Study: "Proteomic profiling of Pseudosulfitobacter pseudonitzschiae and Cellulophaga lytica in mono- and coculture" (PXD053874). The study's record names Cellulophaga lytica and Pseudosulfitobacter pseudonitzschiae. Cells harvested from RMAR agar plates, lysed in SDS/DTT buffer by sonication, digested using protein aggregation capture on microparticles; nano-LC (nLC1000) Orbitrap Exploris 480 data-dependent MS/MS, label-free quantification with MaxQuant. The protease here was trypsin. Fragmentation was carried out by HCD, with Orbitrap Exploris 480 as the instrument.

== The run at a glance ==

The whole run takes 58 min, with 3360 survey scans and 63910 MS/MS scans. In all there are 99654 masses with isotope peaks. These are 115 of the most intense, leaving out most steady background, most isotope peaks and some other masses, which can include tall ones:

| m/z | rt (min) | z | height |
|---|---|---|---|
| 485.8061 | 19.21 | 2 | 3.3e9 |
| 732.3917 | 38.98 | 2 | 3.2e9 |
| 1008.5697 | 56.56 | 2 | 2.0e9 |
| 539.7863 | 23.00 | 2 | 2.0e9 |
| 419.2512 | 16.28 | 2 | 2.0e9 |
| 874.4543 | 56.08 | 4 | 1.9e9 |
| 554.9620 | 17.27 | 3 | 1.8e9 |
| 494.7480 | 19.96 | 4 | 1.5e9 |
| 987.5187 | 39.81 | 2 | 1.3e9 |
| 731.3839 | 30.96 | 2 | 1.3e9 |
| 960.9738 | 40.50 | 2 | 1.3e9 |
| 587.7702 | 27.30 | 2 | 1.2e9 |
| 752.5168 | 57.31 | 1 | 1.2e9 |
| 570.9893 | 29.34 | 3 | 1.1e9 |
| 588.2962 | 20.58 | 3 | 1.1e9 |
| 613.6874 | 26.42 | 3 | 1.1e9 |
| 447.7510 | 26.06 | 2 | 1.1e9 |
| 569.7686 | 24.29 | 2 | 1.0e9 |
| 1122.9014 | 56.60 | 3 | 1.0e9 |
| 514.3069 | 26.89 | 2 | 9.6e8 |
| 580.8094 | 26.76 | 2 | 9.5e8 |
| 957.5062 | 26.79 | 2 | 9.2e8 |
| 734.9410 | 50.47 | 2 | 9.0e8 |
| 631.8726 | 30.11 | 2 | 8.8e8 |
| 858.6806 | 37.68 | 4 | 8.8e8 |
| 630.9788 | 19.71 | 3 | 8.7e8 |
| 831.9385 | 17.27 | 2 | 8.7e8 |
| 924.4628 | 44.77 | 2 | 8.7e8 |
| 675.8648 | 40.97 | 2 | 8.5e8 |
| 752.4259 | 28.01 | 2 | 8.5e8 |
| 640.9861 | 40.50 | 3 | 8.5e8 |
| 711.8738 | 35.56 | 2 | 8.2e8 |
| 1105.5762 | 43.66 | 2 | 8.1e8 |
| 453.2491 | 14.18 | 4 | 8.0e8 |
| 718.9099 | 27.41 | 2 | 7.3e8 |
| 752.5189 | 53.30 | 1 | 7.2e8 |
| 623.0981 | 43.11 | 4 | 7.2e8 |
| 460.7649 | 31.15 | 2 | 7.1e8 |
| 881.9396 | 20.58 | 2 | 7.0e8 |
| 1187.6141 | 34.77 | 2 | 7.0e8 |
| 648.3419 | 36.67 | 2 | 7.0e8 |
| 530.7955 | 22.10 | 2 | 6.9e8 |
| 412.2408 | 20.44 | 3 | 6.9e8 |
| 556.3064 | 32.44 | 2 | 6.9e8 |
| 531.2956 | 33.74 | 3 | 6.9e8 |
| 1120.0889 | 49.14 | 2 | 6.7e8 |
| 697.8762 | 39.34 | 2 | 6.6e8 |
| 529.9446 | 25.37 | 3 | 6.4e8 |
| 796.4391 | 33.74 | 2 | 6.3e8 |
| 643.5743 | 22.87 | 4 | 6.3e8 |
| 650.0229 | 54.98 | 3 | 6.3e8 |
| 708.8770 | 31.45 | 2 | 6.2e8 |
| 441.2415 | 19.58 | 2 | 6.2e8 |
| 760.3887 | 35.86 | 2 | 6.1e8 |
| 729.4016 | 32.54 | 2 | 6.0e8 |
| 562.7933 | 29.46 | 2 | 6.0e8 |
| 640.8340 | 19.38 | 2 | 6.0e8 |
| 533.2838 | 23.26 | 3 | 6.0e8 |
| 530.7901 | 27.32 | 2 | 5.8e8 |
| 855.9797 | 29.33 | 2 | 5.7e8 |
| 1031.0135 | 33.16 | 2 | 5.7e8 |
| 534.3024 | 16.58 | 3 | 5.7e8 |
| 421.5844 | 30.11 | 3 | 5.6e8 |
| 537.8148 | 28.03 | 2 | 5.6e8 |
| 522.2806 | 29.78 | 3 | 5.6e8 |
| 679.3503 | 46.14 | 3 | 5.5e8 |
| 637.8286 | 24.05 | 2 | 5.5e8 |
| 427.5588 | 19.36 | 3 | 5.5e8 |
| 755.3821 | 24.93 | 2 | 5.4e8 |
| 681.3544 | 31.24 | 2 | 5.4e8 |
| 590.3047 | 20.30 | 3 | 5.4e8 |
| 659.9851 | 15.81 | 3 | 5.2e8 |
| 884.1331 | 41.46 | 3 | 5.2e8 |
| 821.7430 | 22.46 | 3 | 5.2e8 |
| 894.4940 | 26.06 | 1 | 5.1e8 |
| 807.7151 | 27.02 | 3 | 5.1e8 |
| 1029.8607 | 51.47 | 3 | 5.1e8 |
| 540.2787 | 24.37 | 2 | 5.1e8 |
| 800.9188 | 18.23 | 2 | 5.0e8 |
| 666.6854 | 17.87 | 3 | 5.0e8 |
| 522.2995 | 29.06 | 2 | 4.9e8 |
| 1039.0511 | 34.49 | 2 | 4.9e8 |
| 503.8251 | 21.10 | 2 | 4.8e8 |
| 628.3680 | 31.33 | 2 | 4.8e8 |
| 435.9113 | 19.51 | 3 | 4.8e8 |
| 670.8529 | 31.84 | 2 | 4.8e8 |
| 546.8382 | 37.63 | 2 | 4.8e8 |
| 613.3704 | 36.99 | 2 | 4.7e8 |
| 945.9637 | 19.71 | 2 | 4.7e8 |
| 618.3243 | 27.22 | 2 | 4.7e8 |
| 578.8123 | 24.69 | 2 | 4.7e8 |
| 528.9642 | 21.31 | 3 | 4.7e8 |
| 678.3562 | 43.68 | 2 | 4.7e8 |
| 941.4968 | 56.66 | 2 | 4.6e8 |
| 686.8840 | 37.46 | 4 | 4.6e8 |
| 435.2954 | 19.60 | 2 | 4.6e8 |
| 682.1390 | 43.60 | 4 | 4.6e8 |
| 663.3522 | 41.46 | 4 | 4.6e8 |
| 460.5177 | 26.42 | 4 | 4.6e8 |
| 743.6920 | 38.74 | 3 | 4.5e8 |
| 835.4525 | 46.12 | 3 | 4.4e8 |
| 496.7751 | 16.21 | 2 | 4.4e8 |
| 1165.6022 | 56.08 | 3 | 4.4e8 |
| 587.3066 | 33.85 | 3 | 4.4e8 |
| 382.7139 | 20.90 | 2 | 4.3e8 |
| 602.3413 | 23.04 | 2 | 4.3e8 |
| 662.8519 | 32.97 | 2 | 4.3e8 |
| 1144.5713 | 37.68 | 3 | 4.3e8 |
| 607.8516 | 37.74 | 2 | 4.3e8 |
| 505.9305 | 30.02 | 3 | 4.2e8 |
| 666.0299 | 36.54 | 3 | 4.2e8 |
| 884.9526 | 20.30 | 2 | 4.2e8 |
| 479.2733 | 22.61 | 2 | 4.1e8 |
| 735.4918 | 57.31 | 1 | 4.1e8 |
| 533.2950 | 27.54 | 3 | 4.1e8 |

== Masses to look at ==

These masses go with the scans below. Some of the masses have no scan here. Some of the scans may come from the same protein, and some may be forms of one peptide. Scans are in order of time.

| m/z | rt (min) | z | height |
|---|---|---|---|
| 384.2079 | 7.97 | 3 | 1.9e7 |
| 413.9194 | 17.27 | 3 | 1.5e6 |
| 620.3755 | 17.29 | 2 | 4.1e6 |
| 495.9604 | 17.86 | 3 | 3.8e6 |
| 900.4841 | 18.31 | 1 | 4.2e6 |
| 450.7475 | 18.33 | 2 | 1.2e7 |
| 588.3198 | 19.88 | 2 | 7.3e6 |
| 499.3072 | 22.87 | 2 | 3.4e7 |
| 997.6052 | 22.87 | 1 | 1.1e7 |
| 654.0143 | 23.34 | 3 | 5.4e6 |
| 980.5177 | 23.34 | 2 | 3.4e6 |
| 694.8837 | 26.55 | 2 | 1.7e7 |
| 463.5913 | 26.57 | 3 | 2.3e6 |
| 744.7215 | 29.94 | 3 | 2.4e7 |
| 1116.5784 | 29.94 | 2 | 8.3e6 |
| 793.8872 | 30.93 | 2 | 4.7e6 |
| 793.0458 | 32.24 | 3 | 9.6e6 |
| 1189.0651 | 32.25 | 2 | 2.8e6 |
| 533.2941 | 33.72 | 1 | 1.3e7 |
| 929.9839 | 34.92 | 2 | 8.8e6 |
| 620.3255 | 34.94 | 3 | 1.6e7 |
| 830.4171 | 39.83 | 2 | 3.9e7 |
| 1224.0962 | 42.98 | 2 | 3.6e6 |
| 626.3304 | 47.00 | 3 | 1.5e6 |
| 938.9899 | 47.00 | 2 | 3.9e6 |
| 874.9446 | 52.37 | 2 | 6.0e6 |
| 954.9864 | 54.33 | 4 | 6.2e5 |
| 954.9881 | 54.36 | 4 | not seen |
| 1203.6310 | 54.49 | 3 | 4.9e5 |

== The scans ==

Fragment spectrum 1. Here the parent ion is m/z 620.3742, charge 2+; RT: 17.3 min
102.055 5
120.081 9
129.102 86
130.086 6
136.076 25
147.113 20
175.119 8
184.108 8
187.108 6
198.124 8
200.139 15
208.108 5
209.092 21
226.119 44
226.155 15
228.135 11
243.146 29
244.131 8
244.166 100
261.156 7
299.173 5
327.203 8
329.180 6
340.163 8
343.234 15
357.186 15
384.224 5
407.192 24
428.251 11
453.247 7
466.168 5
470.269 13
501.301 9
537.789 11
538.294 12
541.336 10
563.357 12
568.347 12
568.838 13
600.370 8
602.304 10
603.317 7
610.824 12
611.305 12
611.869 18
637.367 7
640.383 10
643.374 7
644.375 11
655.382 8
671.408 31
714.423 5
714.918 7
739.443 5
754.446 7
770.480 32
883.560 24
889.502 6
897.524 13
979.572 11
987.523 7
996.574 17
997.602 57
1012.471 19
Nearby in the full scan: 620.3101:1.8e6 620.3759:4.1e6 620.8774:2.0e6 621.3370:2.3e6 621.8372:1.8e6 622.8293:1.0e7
Fragment assignments:
y1-H2O: 129.102
y1-NH3: 130.086
y1: 147.113
internal-VS: 187.108
internal-NL-CO: 200.139
b2-NH3: 226.119
y2-H2O: 226.155
internal-NL: 228.135
b2: 243.146
y2: 244.166
y7-H2O²⁺: 327.203
internal-AVSA: 329.180
b3-NH3: 340.163
y3: 343.234
b3: 357.186
b4-NH3: 453.247
b4: 470.269
y5: 501.301
y11²⁺: 563.357
y6: 600.370
parent-NH3²⁺: 611.869
b6: 640.383
y7: 671.408
b7: 739.443
y8: 770.480
y9: 883.560
b9: 897.524
b10-NH3: 979.572
b10: 996.574
y10: 997.602
Best match: NKNLVAVSAVPK
Probability correct: 0.99
Also possible: -
Protein: Peptidase M16 domain protein (Celly_2535, F0RIK8)

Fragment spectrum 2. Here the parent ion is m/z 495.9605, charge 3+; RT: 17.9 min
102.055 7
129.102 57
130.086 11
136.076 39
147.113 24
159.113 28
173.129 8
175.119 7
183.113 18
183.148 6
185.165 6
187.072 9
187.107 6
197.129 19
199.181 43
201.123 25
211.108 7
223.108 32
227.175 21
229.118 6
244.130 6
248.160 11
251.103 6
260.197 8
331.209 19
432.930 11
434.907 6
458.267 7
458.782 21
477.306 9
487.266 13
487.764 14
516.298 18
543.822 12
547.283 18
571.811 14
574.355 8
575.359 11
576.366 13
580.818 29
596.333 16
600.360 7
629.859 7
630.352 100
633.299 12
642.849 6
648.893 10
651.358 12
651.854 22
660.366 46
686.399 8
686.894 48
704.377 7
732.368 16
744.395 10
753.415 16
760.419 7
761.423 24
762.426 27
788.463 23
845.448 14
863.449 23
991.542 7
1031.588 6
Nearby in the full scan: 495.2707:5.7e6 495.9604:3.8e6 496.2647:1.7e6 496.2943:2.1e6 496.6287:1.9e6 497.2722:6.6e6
Fragment assignments:
immonium E: 102.055
y1: 175.119
a2: 199.181
b2: 227.175
y3: 331.209
y12³⁺: 458.267
y8²⁺: 458.782
y9²⁺: 516.298
y5: 547.283
y10-H2O²⁺: 571.811
y10²⁺: 580.818
y11²⁺: 630.352
y6: 660.366
y12²⁺: 686.894
y7: 788.463
y9: 1031.588
Best match: ILVEDKKLTDGVR
Probability correct: 0.99
Also possible: -
Protein: Peptidase M16 domain protein (Celly_2535, F0RIK8)

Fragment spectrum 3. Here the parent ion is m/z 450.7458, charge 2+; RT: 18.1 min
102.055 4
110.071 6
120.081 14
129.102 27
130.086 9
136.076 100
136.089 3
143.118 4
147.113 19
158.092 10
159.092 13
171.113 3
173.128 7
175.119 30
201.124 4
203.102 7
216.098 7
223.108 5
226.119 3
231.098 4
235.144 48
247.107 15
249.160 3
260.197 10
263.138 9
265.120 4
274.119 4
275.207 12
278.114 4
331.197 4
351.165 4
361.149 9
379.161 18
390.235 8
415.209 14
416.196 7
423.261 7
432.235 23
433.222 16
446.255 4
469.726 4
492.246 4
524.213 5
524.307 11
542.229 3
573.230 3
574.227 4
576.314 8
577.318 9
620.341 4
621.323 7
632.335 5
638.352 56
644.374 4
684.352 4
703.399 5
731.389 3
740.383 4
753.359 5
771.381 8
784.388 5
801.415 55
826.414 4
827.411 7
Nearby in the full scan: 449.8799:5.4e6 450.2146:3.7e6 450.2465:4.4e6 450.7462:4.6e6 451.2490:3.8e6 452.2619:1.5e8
Fragment assignments:
y1-H2O: 129.102
y1-NH3: 130.086
immonium Y: 136.076
y1: 147.113
internal-NT: 216.098
a2: 235.144
internal-TY-H2O: 247.107
y2: 260.197
b2: 263.138
internal-TY: 265.120
internal-YN: 278.114
internal-YNT-H2O: 361.149
internal-YNT: 379.161
y3: 423.261
internal-NTYI: 492.246
y4: 524.307
y5-H2O: 620.341
y5-NH3: 621.323
y5: 638.352
y6-NH3: 784.388
y6: 801.415
Best match: VYNTYIK
Probability correct: 0.99
Also possible: -
Protein: Peptidase M16 domain protein (Celly_2535, F0RIK8)

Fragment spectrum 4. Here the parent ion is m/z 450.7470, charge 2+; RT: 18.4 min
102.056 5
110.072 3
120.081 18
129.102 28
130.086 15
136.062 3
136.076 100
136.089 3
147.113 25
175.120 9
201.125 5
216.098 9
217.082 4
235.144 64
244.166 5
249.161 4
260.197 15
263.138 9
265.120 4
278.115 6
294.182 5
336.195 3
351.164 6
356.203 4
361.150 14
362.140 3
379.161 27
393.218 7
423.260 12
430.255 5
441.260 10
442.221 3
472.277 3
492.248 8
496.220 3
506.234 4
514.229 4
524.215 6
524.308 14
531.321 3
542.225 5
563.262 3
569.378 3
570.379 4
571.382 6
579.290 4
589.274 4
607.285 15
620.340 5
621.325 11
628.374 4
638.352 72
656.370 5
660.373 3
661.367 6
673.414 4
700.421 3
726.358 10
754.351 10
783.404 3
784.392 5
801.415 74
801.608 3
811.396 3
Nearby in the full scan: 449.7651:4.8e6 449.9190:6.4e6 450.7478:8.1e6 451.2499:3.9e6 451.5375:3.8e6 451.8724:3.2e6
Same precursor as scan 3 and at about the same time. The peaks in common include scan 3's b2, y1, y2, y3, y4, y5 and y6.
Fragment assignments:
y1-H2O: 129.102
y1-NH3: 130.086
immonium Y: 136.076
y1: 147.113
internal-NT: 216.098
a2: 235.144
y2: 260.197
b2: 263.138
internal-TY: 265.120
internal-YN: 278.115
internal-YNT-H2O: 361.150
internal-YNT: 379.161
y3: 423.260
internal-NTYI: 492.248
y4: 524.308
internal-YNTY: 542.225
y5-H2O: 620.340
y5-NH3: 621.325
y5: 638.352
y6-H2O: 783.404
y6-NH3: 784.392
y6: 801.415
Best match: VYNTYIK
Probability correct: 0.99
Also possible: -
Protein: Peptidase M16 domain protein (Celly_2535, F0RIK8)

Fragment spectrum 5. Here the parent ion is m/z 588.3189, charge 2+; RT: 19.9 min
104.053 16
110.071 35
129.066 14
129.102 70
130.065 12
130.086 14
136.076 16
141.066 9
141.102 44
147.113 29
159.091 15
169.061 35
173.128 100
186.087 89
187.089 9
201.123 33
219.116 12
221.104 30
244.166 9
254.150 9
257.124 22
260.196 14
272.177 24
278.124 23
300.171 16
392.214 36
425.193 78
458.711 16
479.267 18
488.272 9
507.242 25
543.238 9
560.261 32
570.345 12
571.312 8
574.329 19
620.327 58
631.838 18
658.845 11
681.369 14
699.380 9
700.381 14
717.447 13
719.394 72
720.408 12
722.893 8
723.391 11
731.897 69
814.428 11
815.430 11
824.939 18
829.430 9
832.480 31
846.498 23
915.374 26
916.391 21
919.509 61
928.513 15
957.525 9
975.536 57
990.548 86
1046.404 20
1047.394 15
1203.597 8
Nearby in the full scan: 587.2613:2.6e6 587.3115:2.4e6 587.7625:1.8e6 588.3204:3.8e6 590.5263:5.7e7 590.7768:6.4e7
Fragment assignments:
y1-H2O: 129.102
y1-NH3: 130.086
y1: 147.113
b2-NH3: 169.061
b2: 186.087
b2 isotope: 187.089
b3: 257.124
y4: 392.214
y5: 507.242
y6: 620.327
y7: 719.394
y8: 832.480
y9: 919.509
y10: 990.548
Best match: GQASLVLDGSTK
Probability correct: 0.99
Also possible: -
Protein: Peptidase M16 domain protein (Celly_2535, F0RIK8)

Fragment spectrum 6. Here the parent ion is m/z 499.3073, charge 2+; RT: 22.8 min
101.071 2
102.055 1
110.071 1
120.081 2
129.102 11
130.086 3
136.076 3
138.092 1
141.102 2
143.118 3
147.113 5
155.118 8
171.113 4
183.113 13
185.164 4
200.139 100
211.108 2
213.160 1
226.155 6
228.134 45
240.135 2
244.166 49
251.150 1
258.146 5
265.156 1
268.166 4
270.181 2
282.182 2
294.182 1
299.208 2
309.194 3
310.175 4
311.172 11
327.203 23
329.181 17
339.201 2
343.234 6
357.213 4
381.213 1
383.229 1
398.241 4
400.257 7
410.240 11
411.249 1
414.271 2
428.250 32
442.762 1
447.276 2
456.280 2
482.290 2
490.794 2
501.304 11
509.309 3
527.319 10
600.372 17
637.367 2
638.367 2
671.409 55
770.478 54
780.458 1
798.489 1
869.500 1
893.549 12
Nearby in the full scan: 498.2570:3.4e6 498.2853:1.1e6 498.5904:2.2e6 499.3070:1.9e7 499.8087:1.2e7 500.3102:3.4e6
Relative to scan 1, this peptide measures about 242.13 Da lighter. Shared peaks include scan 1's y1, y2, y3, y5, y6, y7 and y8. Shifted by that mass: scan 1's b4 to 228.134 (b2 here), b6 to 398.241 (b4 here).
Fragment assignments:
y1-H2O: 129.102
y1-NH3: 130.086
internal-VA-CO: 143.118
y1: 147.113
internal-VA: 171.113
internal-LV-CO: 185.164
a2: 200.139
b2-NH3: 211.108
internal-LV: 213.160
y2-H2O: 226.155
b2: 228.134
internal-AVS-H2O: 240.135
y2: 244.166
internal-AVS: 258.146
internal-AVP: 268.166
internal-VAV: 270.181
a3: 299.208
b3-H2O: 309.194
b3-NH3: 310.175
b3: 327.203
internal-AVSA: 329.181
y3: 343.234
internal-VAVS: 357.213
b4-NH3: 381.213
b4: 398.241
y4: 414.271
parent-NH3²⁺: 490.794
y5: 501.304
y6: 600.372
b7-H2O: 637.367
y7: 671.409
y8: 770.478
Best match: NLVAVSAVPK
Probability correct: 0.99
Also possible: -
Protein: Peptidase M16 domain protein (Celly_2535, F0RIK8)

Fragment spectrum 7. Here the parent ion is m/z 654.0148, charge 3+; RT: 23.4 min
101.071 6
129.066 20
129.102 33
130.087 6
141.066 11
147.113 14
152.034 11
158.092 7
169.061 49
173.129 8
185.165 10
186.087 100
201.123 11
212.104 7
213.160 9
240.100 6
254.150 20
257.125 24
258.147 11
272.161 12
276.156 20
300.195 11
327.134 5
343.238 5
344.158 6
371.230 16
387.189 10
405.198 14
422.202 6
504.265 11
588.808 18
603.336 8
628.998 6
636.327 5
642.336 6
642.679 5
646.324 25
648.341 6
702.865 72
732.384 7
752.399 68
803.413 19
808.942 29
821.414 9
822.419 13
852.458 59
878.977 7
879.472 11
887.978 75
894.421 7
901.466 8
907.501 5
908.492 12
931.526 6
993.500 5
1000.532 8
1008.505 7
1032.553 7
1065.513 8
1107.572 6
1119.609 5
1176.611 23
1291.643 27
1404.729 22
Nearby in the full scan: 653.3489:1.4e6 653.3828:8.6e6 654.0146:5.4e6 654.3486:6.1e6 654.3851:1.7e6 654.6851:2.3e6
Compared with scan 5, the neutral mass is about 784.40 Da heavier. Recurring here: that scan's b2, b3 and y1. Moved by the same mass: that scan's y4 to 1176.611 (y11 here), y5 to 1291.643 (y12 here), y6 to 1404.729 (y13 here).
Fragment assignments:
immonium Q: 101.071
y1-H2O: 129.102
y1-NH3: 130.087
y1: 147.113
a2: 158.092
b2-NH3: 169.061
internal-SL-CO: 173.129
internal-LV-CO: 185.165
b2: 186.087
internal-SL: 201.123
internal-LV: 213.160
b3-NH3: 240.100
internal-ASL-H2O: 254.150
b3: 257.125
y2-H2O: 258.147
internal-ASL: 272.161
y2: 276.156
b4-NH3: 327.134
b4: 344.158
internal-ASLV: 371.230
y3-H2O: 387.189
y3: 405.198
y4: 504.265
y11²⁺: 588.808
y5: 603.336
y12²⁺: 646.324
parent-NH3³⁺: 648.341
y13²⁺: 702.865
y6: 732.384
y14²⁺: 752.399
y7: 803.413
y15²⁺: 808.942
y16²⁺: 852.458
y17-H2O²⁺: 878.977
y17-H2O²⁺ isotope: 879.472
y17²⁺: 887.978
y9: 1032.553
y11: 1176.611
y12: 1291.643
y13: 1404.729
Best match: GQASLVLDGSTKAEVVEEK
Probability correct: 0.99
Also possible: -
Protein: Peptidase M16 domain protein (Celly_2535, F0RIK8)

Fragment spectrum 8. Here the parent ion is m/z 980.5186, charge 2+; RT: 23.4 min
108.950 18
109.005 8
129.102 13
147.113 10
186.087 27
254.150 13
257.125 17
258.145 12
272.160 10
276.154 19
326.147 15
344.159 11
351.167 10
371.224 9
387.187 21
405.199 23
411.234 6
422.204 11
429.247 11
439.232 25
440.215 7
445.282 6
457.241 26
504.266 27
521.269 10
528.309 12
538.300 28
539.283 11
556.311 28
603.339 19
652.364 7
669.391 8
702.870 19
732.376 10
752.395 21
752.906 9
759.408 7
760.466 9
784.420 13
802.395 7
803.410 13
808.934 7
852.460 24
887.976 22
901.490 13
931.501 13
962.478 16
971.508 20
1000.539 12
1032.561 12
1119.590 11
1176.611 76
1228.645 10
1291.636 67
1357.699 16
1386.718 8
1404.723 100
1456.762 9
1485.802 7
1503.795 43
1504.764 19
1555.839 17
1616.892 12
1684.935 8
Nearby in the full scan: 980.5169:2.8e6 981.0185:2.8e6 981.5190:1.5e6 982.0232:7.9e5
Same neutral mass as scan 7, at another charge and at about the same time. Shared peaks include that scan's y11, y12, y13, y13²⁺, y14²⁺, y15²⁺, y16²⁺ and y17²⁺.
Fragment assignments:
y1-H2O: 129.102
y1: 147.113
b2: 186.087
internal-ASL-H2O: 254.150
b3: 257.125
y2-H2O: 258.145
internal-ASL: 272.160
y2: 276.154
b4-H2O: 326.147
b4: 344.159
y3-H2O: 387.187
y3: 405.199
a5: 429.247
b5-H2O: 439.232
b5-NH3: 440.215
b5: 457.241
y4: 504.266
b6-H2O: 538.300
b6-NH3: 539.283
b6: 556.311
y5: 603.339
b7-NH3: 652.364
b7: 669.391
y13²⁺: 702.870
y6: 732.376
y14²⁺: 752.395
b8: 784.420
y7: 803.410
y15²⁺: 808.934
y16²⁺: 852.460
y17²⁺: 887.976
y8: 931.501
parent-H2O²⁺: 971.508
y9: 1032.561
y10: 1119.590
y11: 1176.611
b13: 1228.645
y12: 1291.636
b14: 1357.699
y13-H2O: 1386.718
y13: 1404.723
b15: 1456.762
y14-H2O: 1485.802
y14: 1503.795
b16: 1555.839
y15: 1616.892
Best match: GQASLVLDGSTKAEVVEEK
Probability correct: 0.99
Also possible: -
Protein: Peptidase M16 domain protein (Celly_2535, F0RIK8)

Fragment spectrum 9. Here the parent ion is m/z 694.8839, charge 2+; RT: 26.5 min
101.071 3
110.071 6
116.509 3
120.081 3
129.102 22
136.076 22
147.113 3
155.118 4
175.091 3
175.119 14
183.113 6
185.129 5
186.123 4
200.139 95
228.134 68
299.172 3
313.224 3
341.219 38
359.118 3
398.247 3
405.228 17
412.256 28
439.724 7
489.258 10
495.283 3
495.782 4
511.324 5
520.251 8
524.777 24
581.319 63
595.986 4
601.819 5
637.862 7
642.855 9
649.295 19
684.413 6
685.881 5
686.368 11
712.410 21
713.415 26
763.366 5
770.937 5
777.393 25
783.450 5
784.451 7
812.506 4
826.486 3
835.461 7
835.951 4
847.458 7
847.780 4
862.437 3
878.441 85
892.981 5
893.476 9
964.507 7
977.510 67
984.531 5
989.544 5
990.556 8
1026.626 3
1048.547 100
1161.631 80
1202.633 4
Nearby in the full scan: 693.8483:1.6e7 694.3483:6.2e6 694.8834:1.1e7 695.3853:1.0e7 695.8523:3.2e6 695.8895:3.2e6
Fragment assignments:
y1: 175.119
internal-LA: 185.129
a2: 200.139
b2: 228.134
a3: 313.224
b3: 341.219
y3: 405.228
b4: 412.256
y7²⁺: 439.724
y8²⁺: 489.258
b5: 511.324
y4: 520.251
y9²⁺: 524.777
y10²⁺: 581.319
y11²⁺: 637.862
y5: 649.295
parent-H2O²⁺: 685.881
parent-NH3²⁺: 686.368
y6: 777.393
y7: 878.441
y8: 977.510
b9: 984.531
y9: 1048.547
y10: 1161.631
Best match: NILAVTKEDVMR
Probability correct: 0.99
Also possible: -
Protein: Peptidase M16 domain protein (Celly_2535, F0RIK8)

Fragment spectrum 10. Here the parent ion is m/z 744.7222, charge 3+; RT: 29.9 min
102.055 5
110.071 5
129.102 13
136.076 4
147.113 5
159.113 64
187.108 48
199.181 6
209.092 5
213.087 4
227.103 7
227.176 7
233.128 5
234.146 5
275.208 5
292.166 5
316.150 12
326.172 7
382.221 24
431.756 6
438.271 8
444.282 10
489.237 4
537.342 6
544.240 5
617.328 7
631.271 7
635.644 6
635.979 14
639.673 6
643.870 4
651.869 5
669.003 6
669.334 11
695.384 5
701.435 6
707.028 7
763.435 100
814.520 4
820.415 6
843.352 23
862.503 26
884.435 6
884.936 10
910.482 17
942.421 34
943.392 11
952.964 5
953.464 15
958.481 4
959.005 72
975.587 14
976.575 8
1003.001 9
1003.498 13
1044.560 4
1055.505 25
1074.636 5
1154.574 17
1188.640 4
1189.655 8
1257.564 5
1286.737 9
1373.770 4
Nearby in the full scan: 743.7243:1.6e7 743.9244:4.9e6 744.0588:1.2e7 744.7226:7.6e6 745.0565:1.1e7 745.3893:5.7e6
Fragment assignments:
immonium E: 102.055
y1-H2O: 129.102
immonium Y: 136.076
y1: 147.113
a2: 159.113
b2: 187.108
internal-EP-H2O: 209.092
internal-PD: 213.087
internal-EP: 227.103
y2: 275.208
internal-YK: 292.166
b3: 316.150
internal-VEP: 326.172
y6²⁺: 382.221
y7²⁺: 431.756
y3: 438.271
internal-PEVY: 489.237
y4: 537.342
internal-PPYGE: 544.240
internal-PEVYK: 617.328
internal-PPYGES: 631.271
y17³⁺: 639.673
y11²⁺: 643.870
y6: 763.435
y7: 862.503
y16²⁺: 910.482
y17²⁺: 959.005
y8: 975.587
b12: 1257.564
y11: 1286.737
y12: 1373.770
Best match: SVEPPYGESPDVIVPEVYKK
Probability correct: 0.99
Also possible: -
Protein: Peptidase M16 domain protein (Celly_2535, F0RIK8)

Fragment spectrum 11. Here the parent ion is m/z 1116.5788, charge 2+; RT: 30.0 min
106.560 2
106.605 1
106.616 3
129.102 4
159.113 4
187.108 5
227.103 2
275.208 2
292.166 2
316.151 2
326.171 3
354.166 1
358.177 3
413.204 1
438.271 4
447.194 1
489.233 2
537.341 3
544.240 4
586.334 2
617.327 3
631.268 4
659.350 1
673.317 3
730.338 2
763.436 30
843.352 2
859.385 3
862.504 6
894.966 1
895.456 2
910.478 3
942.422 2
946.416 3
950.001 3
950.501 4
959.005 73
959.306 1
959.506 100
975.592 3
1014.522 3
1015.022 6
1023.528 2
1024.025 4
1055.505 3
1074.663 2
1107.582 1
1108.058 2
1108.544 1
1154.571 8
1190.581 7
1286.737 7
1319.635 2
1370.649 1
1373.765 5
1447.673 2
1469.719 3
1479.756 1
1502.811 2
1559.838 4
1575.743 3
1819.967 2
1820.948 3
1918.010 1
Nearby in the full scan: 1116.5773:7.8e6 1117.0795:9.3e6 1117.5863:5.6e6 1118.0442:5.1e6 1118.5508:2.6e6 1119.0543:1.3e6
Same neutral mass as scan 10, in a different charge state and at about the same time. The peaks in common include scan 10's y4, y6, y7, y8, y11, y12, y16²⁺ and y17²⁺.
Fragment assignments:
y1-H2O: 129.102
a2: 159.113
b2: 187.108
internal-EP: 227.103
y2: 275.208
internal-YK: 292.166
b3: 316.151
internal-VEP: 326.171
internal-PPY: 358.177
b4: 413.204
y3: 438.271
internal-PEVY: 489.233
y4: 537.341
internal-PPYGE: 544.240
y10-H2O²⁺: 586.334
internal-PEVYK: 617.327
b6: 673.317
b7: 730.338
y6: 763.436
b8: 859.385
y7: 862.504
y16²⁺: 910.478
b9: 946.416
y17-H2O²⁺: 950.001
y17-H2O²⁺ isotope: 950.501
y17²⁺: 959.005
y17²⁺ isotope: 959.506
y8: 975.592
y18-H2O²⁺: 1014.522
y18-NH3²⁺: 1015.022
y18²⁺: 1023.528
y18²⁺ isotope: 1024.025
y9: 1074.663
parent-NH3²⁺: 1108.058
y11: 1286.737
b13: 1370.649
y12: 1373.765
b14: 1469.719
y13: 1502.811
y14: 1559.838
Best match: SVEPPYGESPDVIVPEVYKK
Probability correct: 0.99
Also possible: -
Protein: Peptidase M16 domain protein (Celly_2535, F0RIK8)
Probably co-isolated: FGGGQLVQQEPDASSFPSGGIR/2 at m/z 1117.54, with b7 659.350, y12 1190.581, y14 1447.673, y15 1575.743

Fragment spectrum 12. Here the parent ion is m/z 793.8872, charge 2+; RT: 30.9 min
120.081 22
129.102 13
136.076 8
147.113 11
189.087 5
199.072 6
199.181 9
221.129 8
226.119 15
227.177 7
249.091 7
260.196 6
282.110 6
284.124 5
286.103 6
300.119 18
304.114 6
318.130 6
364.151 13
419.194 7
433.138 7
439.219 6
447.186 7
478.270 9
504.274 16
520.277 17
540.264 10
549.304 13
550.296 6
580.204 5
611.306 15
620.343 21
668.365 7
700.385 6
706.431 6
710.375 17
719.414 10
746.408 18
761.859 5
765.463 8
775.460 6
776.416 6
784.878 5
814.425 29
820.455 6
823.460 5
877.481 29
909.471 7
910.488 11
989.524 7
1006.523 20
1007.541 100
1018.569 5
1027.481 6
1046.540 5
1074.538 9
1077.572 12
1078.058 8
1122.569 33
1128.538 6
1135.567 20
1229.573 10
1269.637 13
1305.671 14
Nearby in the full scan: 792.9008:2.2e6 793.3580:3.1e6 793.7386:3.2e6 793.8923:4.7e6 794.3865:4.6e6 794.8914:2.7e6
Fragment assignments:
immonium F: 120.081
y1-H2O: 129.102
immonium Y: 136.076
y1: 147.113
a2: 189.087
b2-H2O: 199.072
b3-H2O: 300.119
b3: 318.130
internal-TFD: 364.151
y3: 439.219
b4-H2O: 447.186
y9²⁺: 504.274
y4: 540.264
y5: 611.306
y6: 710.375
parent-H2O²⁺: 784.878
y7: 823.460
y8: 910.488
y9-H2O: 989.524
y9: 1007.541
y10: 1122.569
y11: 1269.637
Best match: ESTFDPSIVATYEK
Probability correct: 0.99
Also possible: -
Protein: Peptidase M16 domain protein (Celly_2535, F0RIK8)

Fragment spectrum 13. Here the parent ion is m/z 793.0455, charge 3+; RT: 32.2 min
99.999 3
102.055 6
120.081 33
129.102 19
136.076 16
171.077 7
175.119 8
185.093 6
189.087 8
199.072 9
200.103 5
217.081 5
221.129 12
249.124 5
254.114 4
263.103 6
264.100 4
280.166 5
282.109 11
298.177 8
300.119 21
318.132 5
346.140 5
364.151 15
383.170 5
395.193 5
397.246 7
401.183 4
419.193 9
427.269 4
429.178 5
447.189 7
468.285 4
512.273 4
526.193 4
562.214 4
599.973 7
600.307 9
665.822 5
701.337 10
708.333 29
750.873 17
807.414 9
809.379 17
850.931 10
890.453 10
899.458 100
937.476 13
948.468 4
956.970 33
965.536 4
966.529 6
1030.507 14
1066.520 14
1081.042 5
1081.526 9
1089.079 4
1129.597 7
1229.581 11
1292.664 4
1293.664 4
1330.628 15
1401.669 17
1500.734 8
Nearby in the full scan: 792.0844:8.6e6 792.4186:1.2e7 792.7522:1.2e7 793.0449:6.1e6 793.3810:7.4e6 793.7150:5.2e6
Compared with scan 12, the neutral mass is about 790.35 Da heavier. The peaks in common include that scan's b3. Moved by the same mass: that scan's y1 to 937.476 (y8 here), y3 to 1229.581 (y10 here), y4 to 1330.628 (y11 here), y5 to 1401.669 (y12 here), y6 to 1500.734 (y13 here).
Fragment assignments:
a1: 102.055
immonium F: 120.081
immonium Y: 136.076
y1: 175.119
internal-PS: 185.093
a2: 189.087
b2-H2O: 199.072
b2: 217.081
internal-TF-CO: 221.129
internal-TF: 249.124
y4-NH3²⁺: 254.114
internal-FD: 263.103
internal-PSI-H2O: 280.166
internal-PSI: 298.177
b3-H2O: 300.119
b3: 318.132
internal-TFD-H2O: 346.140
internal-TFD: 364.151
internal-PSIV: 397.246
internal-PSSF: 419.193
b4-H2O: 447.189
internal-PSIVA: 468.285
b5-H2O: 562.214
y11²⁺: 665.822
y12²⁺: 701.337
y6: 708.333
y13²⁺: 750.873
y14²⁺: 807.414
y7: 809.379
y15²⁺: 850.931
y16-H2O²⁺: 890.453
y16²⁺: 899.458
y8: 937.476
y17²⁺: 956.970
y18²⁺: 1030.507
y9: 1066.520
y10: 1229.581
y11: 1330.628
y12: 1401.669
y13: 1500.734
Best match: ESTFDPSIVATYEKTPSSFDR
Probability correct: 0.99
Also possible: -
Protein: Peptidase M16 domain protein (Celly_2535, F0RIK8)

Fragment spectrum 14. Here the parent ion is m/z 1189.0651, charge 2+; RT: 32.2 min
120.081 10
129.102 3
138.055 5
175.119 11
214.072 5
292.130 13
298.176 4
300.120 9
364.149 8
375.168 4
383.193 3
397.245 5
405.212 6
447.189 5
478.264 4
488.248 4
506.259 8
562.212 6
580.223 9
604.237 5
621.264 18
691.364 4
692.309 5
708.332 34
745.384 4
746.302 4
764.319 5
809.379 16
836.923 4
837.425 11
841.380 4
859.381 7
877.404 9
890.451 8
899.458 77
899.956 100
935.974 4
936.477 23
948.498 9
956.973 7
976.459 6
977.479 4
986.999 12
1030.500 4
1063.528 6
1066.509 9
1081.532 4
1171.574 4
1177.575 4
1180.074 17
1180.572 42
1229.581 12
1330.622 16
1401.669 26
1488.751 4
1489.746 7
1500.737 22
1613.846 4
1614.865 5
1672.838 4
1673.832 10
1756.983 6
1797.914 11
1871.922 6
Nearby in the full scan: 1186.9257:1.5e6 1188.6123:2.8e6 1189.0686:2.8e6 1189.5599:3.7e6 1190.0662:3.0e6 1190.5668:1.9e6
The same neutral mass as scan 13, at another charge and at about the same time. The peaks in common include that scan's y9, y10, y11, y12, y13, y16²⁺, y17²⁺ and y18²⁺.
Fragment assignments:
immonium F: 120.081
y1: 175.119
internal-PSI: 298.176
b3-H2O: 300.120
internal-TFD: 364.149
internal-PSIV: 397.245
b4-H2O: 447.189
b5-H2O: 562.212
b5: 580.223
y6: 708.332
b7-H2O: 746.302
b7: 764.319
y7: 809.379
b8-H2O: 859.381
b8: 877.404
y16-H2O²⁺: 890.451
y16²⁺: 899.458
y16²⁺ isotope: 899.956
y17²⁺: 956.973
b9: 976.459
y18²⁺: 1030.500
y9: 1066.509
parent-H2O²⁺: 1180.074
parent-NH3²⁺: 1180.572
y10: 1229.581
y11: 1330.622
y12: 1401.669
y13: 1500.737
y14: 1613.846
y16: 1797.914
Best match: ESTFDPSIVATYEKTPSSFDR
Probability correct: 0.99
Also possible: -
Protein: Peptidase M16 domain protein (Celly_2535, F0RIK8)
Probably co-isolated: SGFITPTPSPTLNNGSITLNESK/2 at m/z 1188.11, with b3 292.130, b4 405.212, b5 506.259, y6 691.364, y9 948.498

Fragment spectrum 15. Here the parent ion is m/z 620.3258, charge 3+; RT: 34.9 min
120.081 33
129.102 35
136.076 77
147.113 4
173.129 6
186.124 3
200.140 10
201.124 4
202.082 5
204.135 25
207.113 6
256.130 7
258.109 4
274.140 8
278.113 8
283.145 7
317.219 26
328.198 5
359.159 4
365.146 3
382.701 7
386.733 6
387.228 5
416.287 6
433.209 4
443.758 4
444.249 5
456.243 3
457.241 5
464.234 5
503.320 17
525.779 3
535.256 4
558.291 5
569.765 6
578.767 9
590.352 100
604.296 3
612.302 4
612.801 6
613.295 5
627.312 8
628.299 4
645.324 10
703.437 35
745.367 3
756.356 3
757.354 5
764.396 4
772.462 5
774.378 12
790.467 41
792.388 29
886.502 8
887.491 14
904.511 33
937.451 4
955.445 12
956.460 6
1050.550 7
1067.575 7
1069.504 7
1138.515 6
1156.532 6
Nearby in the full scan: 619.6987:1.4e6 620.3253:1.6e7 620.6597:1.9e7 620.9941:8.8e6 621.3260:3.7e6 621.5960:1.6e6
Fragment assignments:
immonium F: 120.081
y1-H2O: 129.102
immonium Y: 136.076
y1: 147.113
internal-SL-CO: 173.129
y2-H2O: 186.124
b2: 200.140
internal-SL: 201.124
internal-NS: 202.082
y2: 204.135
internal-SSV-H2O: 256.130
internal-QE: 258.109
internal-SSV: 274.140
internal-YN: 278.113
y3: 317.219
b3: 328.198
internal-QET: 359.159
internal-YNS: 365.146
y8-H2O²⁺: 386.733
y8-NH3²⁺: 387.228
y4: 416.287
y9-H2O²⁺: 443.758
y9-NH3²⁺: 444.249
b4: 457.241
y5: 503.320
y10-NH3²⁺: 525.779
b9²⁺: 535.256
b5: 558.291
b10-H2O²⁺: 569.765
b10²⁺: 578.767
y6: 590.352
b6-H2O: 627.312
b6-NH3: 628.299
b6: 645.324
y7: 703.437
a7: 764.396
y8-H2O: 772.462
b7-H2O: 774.378
y8: 790.467
b7: 792.388
y9-H2O: 886.502
y9-NH3: 887.491
y9: 904.511
b8-H2O: 937.451
b8: 955.445
y10-NH3: 1050.550
y10: 1067.575
b9: 1069.504
b10-H2O: 1138.515
b10: 1156.532
Best match: AKQETSFYNSLSSVLGK
Probability correct: 0.99
Also possible: -
Protein: Peptidase M16 domain protein (Celly_2535, F0RIK8)

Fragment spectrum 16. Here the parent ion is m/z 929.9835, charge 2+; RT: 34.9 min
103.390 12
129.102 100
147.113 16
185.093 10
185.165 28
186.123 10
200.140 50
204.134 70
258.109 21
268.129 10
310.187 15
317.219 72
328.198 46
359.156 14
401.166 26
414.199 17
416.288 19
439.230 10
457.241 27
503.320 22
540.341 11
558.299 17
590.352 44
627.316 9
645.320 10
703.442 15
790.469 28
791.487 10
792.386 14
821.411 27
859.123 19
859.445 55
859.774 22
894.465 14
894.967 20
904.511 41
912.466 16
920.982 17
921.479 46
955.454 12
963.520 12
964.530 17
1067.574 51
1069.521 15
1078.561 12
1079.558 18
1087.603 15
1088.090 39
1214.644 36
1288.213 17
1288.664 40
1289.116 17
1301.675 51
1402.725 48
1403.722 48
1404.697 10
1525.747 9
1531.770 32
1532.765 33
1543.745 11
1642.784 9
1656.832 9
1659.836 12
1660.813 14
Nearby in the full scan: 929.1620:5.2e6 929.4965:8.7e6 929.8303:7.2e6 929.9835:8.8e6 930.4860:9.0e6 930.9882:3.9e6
Same neutral mass as scan 15, at another charge and at about the same time. Recurring here: that scan's y3, y4, y5, y6, y7, y8, y9 and y10.
Fragment assignments:
y1-H2O: 129.102
y1: 147.113
y2-H2O: 186.123
b2: 200.140
y2: 204.134
internal-QE: 258.109
b3-H2O: 310.187
y3: 317.219
b3: 328.198
internal-QET: 359.156
y4: 416.288
b4-H2O: 439.230
b4: 457.241
y5: 503.320
y6: 590.352
b6-H2O: 627.316
b6: 645.320
y7: 703.442
y8: 790.469
b7: 792.386
y15-H2O²⁺: 821.411
y16²⁺: 894.465
y16²⁺ isotope: 894.967
y9: 904.511
parent-H2O²⁺: 920.982
b8: 955.454
y10: 1067.574
y11: 1214.644
y12: 1301.675
y13: 1402.725
y13 isotope: 1403.722
y14: 1531.770
y14 isotope: 1532.765
y15-NH3: 1642.784
y15: 1659.836
Best match: AKQETSFYNSLSSVLGK
Probability correct: 0.99
Also possible: -
Protein: Peptidase M16 domain protein (Celly_2535, F0RIK8)

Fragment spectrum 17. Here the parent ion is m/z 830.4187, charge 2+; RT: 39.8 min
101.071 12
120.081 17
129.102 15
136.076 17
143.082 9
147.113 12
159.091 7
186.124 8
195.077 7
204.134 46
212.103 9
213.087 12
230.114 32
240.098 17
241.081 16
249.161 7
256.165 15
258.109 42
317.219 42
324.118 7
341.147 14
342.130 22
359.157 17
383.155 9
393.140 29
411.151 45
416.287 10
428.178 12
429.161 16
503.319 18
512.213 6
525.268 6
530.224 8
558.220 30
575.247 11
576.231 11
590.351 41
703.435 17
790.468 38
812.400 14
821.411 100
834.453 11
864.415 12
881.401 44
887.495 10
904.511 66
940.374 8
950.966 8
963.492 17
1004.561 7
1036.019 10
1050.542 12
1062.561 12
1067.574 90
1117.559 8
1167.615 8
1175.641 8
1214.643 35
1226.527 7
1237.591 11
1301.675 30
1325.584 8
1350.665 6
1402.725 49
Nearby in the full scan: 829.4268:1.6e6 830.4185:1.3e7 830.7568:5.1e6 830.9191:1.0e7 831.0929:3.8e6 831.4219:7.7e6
Against scan 16, this peptide measures about 199.13 Da lighter. Recurring here: scan 16's y6, y7, y8, y9, y10, y11, y12 and y13. Moved by the same mass: scan 16's b4 to 258.109 (b2 here).
Fragment assignments:
a1: 101.071
immonium F: 120.081
y1-H2O: 129.102
immonium Y: 136.076
y1: 147.113
y2-H2O: 186.124
y2: 204.134
a2: 230.114
b2-H2O: 240.098
b2-NH3: 241.081
b2: 258.109
y3: 317.219
b3-H2O: 341.147
b3-NH3: 342.130
b3: 359.157
y4: 416.287
b4-H2O: 428.178
b4-NH3: 429.161
y5: 503.319
internal-SFYN: 512.213
b5-H2O: 575.247
b5-NH3: 576.231
y6: 590.351
y7: 703.435
y8: 790.468
parent-H2O²⁺: 821.411
y9: 904.511
b8-NH3: 940.374
y10-NH3: 1050.542
y10: 1067.574
y11: 1214.643
b11-H2O: 1226.527
y12: 1301.675
y13: 1402.725
Best match: QETSFYNSLSSVLGK
Probability correct: 0.99
Also possible: -
Protein: Peptidase M16 domain protein (Celly_2535, F0RIK8)

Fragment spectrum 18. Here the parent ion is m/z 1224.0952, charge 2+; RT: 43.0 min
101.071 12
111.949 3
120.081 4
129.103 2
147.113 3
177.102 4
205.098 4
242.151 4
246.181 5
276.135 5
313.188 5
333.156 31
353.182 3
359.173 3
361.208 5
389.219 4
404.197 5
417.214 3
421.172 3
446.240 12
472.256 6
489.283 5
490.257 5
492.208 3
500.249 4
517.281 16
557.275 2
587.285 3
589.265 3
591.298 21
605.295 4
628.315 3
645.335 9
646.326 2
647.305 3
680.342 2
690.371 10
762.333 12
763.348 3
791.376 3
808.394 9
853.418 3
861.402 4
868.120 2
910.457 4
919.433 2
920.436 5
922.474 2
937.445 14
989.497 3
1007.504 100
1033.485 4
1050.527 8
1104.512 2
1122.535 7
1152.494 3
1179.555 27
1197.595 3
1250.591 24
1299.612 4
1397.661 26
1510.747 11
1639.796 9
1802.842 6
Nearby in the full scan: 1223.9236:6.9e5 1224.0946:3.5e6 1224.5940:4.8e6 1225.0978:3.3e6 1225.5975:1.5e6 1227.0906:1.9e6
Fragment assignments:
immonium Q: 101.071
immonium F: 120.081
y1-H2O: 129.103
y1: 147.113
a2: 177.102
b2: 205.098
internal-QL: 242.151
y2: 246.181
internal-FQ: 276.135
internal-QLA: 313.188
b3: 333.156
y3: 361.208
internal-FQL: 389.219
internal-PGYV: 417.214
internal-QYE: 421.172
b4: 446.240
a5: 489.283
y4: 490.257
internal-AQYE: 492.208
b5-NH3: 500.249
b5: 517.281
y5: 591.298
b6-NH3: 628.315
b6: 645.335
internal-PGYVTE: 647.305
y6: 690.371
b7-NH3: 791.376
b7: 808.394
y8: 910.457
b8-H2O: 919.433
b8: 937.445
y9-H2O: 989.497
y9: 1007.504
b9: 1050.527
y10-H2O: 1104.512
y10: 1122.535
y11: 1179.555
b10: 1197.595
y12: 1250.591
y13: 1397.661
y14: 1510.747
y15: 1639.796
y16: 1802.842
Best match: GFQLAQYEIFAGDPGYVTEDVK
Probability correct: 0.99
Also possible: -
Protein: Peptidase M16 domain protein (Celly_2535, F0RIK8)

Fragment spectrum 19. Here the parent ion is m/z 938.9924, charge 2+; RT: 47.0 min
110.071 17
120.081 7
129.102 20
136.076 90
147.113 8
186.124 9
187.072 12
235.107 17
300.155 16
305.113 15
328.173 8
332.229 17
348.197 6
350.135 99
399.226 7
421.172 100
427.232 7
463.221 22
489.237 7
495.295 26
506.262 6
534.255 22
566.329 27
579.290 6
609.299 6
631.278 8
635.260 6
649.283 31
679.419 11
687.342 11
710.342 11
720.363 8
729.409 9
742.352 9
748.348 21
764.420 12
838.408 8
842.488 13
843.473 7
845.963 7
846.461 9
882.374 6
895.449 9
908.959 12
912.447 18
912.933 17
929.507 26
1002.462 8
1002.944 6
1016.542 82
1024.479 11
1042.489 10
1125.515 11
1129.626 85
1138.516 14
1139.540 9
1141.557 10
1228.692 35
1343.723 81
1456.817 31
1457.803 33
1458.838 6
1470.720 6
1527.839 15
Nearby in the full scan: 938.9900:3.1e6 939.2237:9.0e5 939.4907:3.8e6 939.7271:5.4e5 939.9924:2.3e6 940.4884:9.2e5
Fragment assignments:
y1-H2O: 129.102
immonium Y: 136.076
y1: 147.113
internal-GK: 186.124
b2: 187.072
internal-AY: 235.107
internal-ALD: 300.155
y3: 332.229
b3: 350.135
internal-ALDV: 399.226
b4: 421.172
internal-YALD: 463.221
y4: 495.295
a5: 506.262
b5: 534.255
y5: 566.329
b6-H2O: 631.278
b6: 649.283
y6: 679.419
b7: 748.348
y14²⁺: 764.420
y7: 842.488
y15²⁺: 845.963
y15²⁺ isotope: 846.461
y8: 929.507
y9: 1016.542
y10: 1129.626
y11: 1228.692
y12: 1343.723
y13: 1456.817
y14: 1527.839
Best match: DAYALDVLSSYLAYGKK
Probability correct: 0.99
Also possible: -
Protein: Peptidase M16 domain protein (Celly_2535, F0RIK8)

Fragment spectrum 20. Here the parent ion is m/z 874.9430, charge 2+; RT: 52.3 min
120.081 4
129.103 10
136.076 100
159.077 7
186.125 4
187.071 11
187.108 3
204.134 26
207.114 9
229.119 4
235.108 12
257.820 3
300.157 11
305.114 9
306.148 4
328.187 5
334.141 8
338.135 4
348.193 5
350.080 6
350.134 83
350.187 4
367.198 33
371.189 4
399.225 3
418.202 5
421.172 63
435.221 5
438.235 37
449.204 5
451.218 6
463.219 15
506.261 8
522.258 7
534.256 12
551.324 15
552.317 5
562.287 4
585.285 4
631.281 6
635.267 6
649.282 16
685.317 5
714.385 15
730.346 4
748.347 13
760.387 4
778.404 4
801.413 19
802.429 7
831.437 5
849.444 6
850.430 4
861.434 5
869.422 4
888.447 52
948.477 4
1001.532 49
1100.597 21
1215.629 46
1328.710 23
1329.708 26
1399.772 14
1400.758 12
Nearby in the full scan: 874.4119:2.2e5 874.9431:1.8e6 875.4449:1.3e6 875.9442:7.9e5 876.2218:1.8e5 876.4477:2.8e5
Relative to scan 19, the neutral mass is about 128.10 Da lighter. The peaks in common include scan 19's b2, b3, b4, b5, b6 and b7. Shifted by that mass: scan 19's y3 to 204.134 (y2 here), y4 to 367.198 (y3 here), y5 to 438.235 (y4 here), y6 to 551.324 (y5 here), y7 to 714.385 (y6 here).
Fragment assignments:
y1-H2O: 129.103
immonium Y: 136.076
a2: 159.077
y2-H2O: 186.125
b2: 187.071
y2-NH3: 187.108
y2: 204.134
internal-AY-CO: 207.114
internal-LD: 229.119
internal-AY: 235.108
internal-ALD: 300.157
internal-LDV: 328.187
internal-SSY: 338.135
internal-YAL: 348.193
b3: 350.134
y3: 367.198
internal-ALDV: 399.225
b4: 421.172
internal-SYLA: 435.221
y4: 438.235
internal-LSSY: 451.218
internal-YALD: 463.219
a5: 506.261
b5: 534.256
y5: 551.324
b6: 649.282
y6: 714.385
b7-H2O: 730.346
b7: 748.347
y7: 801.413
b8: 861.434
y8: 888.447
y9: 1001.532
y10: 1100.597
y11: 1215.629
y12: 1328.710
y12 isotope: 1329.708
Best match: DAYALDVLSSYLAYGK
Probability correct: 0.99
Also possible: -
Protein: Peptidase M16 domain protein (Celly_2535, F0RIK8)

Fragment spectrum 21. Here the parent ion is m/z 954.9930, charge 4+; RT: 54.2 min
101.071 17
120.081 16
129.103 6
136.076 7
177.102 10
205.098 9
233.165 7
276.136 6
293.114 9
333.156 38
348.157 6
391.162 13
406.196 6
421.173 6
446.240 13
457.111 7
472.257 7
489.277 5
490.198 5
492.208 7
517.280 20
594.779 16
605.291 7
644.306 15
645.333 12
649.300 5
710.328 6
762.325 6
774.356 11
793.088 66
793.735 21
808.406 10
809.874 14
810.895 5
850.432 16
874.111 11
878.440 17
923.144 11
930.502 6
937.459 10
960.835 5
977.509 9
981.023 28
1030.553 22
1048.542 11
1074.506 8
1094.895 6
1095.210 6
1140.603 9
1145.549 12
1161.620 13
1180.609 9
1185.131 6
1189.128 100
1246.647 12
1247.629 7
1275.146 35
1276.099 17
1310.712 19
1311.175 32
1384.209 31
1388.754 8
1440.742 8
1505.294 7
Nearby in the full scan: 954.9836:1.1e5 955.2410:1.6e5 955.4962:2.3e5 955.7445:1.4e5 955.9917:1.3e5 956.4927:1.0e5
Relative to scan 18, the neutral mass is about 1369.77 Da heavier. The peaks in common include scan 18's b2, b3, b4, b5, b6, b7 and b8.
Fragment assignments:
immonium Q: 101.071
immonium F: 120.081
immonium Y: 136.076
a2: 177.102
b2: 205.098
internal-FQ: 276.136
internal-YE: 293.114
b3: 333.156
internal-FAGD: 391.162
internal-YEI: 406.196
internal-QYE: 421.173
b4: 446.240
internal-AQYE: 492.208
b5: 517.280
b6: 645.333
y5: 649.300
y21³⁺: 793.088
b7: 808.406
y23³⁺: 850.432
y24³⁺: 874.111
y7: 878.440
y25³⁺: 923.144
y16²⁺: 930.502
b8: 937.459
y26³⁺: 960.835
y8: 977.509
y17²⁺: 981.023
y18²⁺: 1030.553
y9: 1048.542
y20²⁺: 1140.603
y10: 1161.620
y21-NH3²⁺: 1180.609
y21²⁺: 1189.128
y22²⁺: 1246.647
y23²⁺: 1275.146
y25²⁺: 1384.209
y12: 1388.754
y26²⁺: 1440.742
y27²⁺: 1505.294
Best match: GFQLAQYEIFAGDPGYVTEDVKNILAVTKEDVMR
Probability correct: 0.90
Also possible: -
Protein: Peptidase M16 domain protein (Celly_2535, F0RIK8)

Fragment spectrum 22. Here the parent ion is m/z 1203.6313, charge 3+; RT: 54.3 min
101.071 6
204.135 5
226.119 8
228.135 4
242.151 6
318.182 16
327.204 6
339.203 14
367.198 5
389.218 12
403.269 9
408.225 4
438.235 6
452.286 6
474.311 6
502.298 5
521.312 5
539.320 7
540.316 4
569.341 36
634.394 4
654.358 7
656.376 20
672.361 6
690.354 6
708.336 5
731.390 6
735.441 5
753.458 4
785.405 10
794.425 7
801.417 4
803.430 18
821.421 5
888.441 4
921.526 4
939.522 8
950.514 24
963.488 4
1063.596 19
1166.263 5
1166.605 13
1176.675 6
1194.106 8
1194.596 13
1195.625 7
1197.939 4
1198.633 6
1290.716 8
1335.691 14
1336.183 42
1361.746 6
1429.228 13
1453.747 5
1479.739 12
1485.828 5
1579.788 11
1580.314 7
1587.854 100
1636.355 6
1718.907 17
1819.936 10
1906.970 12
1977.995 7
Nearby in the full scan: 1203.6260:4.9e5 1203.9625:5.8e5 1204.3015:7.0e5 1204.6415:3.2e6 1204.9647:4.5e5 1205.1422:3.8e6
Relative to scan 20, the neutral mass is about 1860.00 Da heavier. Shared peaks include that scan's y2, y3, y4, y7 and y8.
Fragment assignments:
immonium Q: 101.071
y2: 204.135
b3: 339.203
y3: 367.198
y4: 438.235
b4: 452.286
b5-H2O: 521.312
b5: 539.320
b6-H2O: 634.394
b7-H2O: 735.441
b7: 753.458
y7: 801.417
y8: 888.441
b8-H2O: 921.526
b8: 939.522
y21²⁺: 1194.106
parent-NH3³⁺: 1197.939
y24²⁺: 1335.691
y24²⁺ isotope: 1336.183
Best match: LPQLSLTWPSVPEFHKDAYALDVLSSYLAYGK
Probability correct: 0.90
Also possible: -
Protein: Peptidase M16 domain protein (Celly_2535, F0RIK8)

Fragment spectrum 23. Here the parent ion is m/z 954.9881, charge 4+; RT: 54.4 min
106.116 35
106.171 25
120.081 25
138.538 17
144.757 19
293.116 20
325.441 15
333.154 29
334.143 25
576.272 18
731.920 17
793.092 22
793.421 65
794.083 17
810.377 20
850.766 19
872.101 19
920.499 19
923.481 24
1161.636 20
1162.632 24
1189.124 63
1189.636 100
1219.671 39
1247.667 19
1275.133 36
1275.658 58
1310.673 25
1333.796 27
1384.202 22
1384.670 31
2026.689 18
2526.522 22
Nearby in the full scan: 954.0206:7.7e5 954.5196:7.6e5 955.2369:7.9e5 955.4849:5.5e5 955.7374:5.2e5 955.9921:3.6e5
The same precursor as scan 21 and at about the same time. The peaks in common include that scan's b3, y10, y21²⁺, y21³⁺, y23²⁺ and y25²⁺.
Fragment assignments:
immonium F: 120.081
b3: 333.154
y21³⁺: 793.092
y10: 1161.636
y10 isotope: 1162.632
y21²⁺: 1189.124
y21²⁺ isotope: 1189.636
y23²⁺: 1275.133
y24²⁺: 1310.673
y25²⁺: 1384.202
Best match: GFQLAQYEIFAGDPGYVTEDVKNILAVTKEDVMR
Probability correct: 0.60
Also possible: -
Protein: Peptidase M16 domain protein (Celly_2535, F0RIK8), if the peptide is right

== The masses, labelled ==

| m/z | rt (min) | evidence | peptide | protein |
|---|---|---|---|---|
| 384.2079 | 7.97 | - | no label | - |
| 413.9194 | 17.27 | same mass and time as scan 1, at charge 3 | NKNLVAVSAVPK | Peptidase M16 domain protein (F0RIK8) |
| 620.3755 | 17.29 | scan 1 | NKNLVAVSAVPK | Peptidase M16 domain protein (F0RIK8) |
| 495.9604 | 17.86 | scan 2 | ILVEDKKLTDGVR | Peptidase M16 domain protein (F0RIK8) |
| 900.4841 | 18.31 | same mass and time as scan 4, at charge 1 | VYNTYIK | Peptidase M16 domain protein (F0RIK8) |
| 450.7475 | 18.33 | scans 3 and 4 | VYNTYIK | Peptidase M16 domain protein (F0RIK8) |
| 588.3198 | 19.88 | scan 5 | GQASLVLDGSTK | Peptidase M16 domain protein (F0RIK8) |
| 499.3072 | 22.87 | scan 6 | NLVAVSAVPK | Peptidase M16 domain protein (F0RIK8) |
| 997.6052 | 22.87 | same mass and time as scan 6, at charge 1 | NLVAVSAVPK | Peptidase M16 domain protein (F0RIK8) |
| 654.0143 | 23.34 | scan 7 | GQASLVLDGSTKAEVVEEK | Peptidase M16 domain protein (F0RIK8) |
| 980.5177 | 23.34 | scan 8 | GQASLVLDGSTKAEVVEEK | Peptidase M16 domain protein (F0RIK8) |
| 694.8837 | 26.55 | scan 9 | NILAVTKEDVMR | Peptidase M16 domain protein (F0RIK8) |
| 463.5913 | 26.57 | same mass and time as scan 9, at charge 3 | NILAVTKEDVMR | Peptidase M16 domain protein (F0RIK8) |
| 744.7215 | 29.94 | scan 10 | SVEPPYGESPDVIVPEVYKK | Peptidase M16 domain protein (F0RIK8) |
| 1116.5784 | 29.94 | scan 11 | SVEPPYGESPDVIVPEVYKK | Peptidase M16 domain protein (F0RIK8) |
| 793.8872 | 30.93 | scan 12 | ESTFDPSIVATYEK | Peptidase M16 domain protein (F0RIK8) |
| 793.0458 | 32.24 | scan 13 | ESTFDPSIVATYEKTPSSFDR | Peptidase M16 domain protein (F0RIK8) |
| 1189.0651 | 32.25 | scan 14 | ESTFDPSIVATYEKTPSSFDR | Peptidase M16 domain protein (F0RIK8) |
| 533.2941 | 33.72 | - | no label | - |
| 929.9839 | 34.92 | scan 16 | AKQETSFYNSLSSVLGK | Peptidase M16 domain protein (F0RIK8) |
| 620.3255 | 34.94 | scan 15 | AKQETSFYNSLSSVLGK | Peptidase M16 domain protein (F0RIK8) |
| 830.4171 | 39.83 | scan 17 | QETSFYNSLSSVLGK | Peptidase M16 domain protein (F0RIK8) |
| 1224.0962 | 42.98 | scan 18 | GFQLAQYEIFAGDPGYVTEDVK | Peptidase M16 domain protein (F0RIK8) |
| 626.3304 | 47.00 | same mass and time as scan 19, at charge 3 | DAYALDVLSSYLAYGKK | Peptidase M16 domain protein (F0RIK8) |
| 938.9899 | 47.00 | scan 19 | DAYALDVLSSYLAYGKK | Peptidase M16 domain protein (F0RIK8) |
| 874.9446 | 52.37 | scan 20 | DAYALDVLSSYLAYGK | Peptidase M16 domain protein (F0RIK8) |
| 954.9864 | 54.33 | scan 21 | GFQLAQYEIFAGDPGYVTEDVKNILAVTKEDVMR | Peptidase M16 domain protein (F0RIK8) |
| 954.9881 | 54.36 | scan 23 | GFQLAQYEIFAGDPGYVTEDVKNILAVTKEDVMR (uncertain) | Peptidase M16 domain protein (F0RIK8), if the peptide is right |
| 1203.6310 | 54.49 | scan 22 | LPQLSLTWPSVPEFHKDAYALDVLSSYLAYGK | Peptidase M16 domain protein (F0RIK8) |

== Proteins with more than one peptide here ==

- Scans 1, 2, 3, 4, 5, 6, 7, 8, 9, 10, 11, 12, 13, 14, 15, 16, 17, 18, 19, 20, 21 and 22: 17 peptides of Peptidase M16 domain protein (Celly_2535, F0RIK8). These scans cover residues 281-313, 319-331, 384-472 and 478-518 of its 950 residues. Scan 23 may belong here too.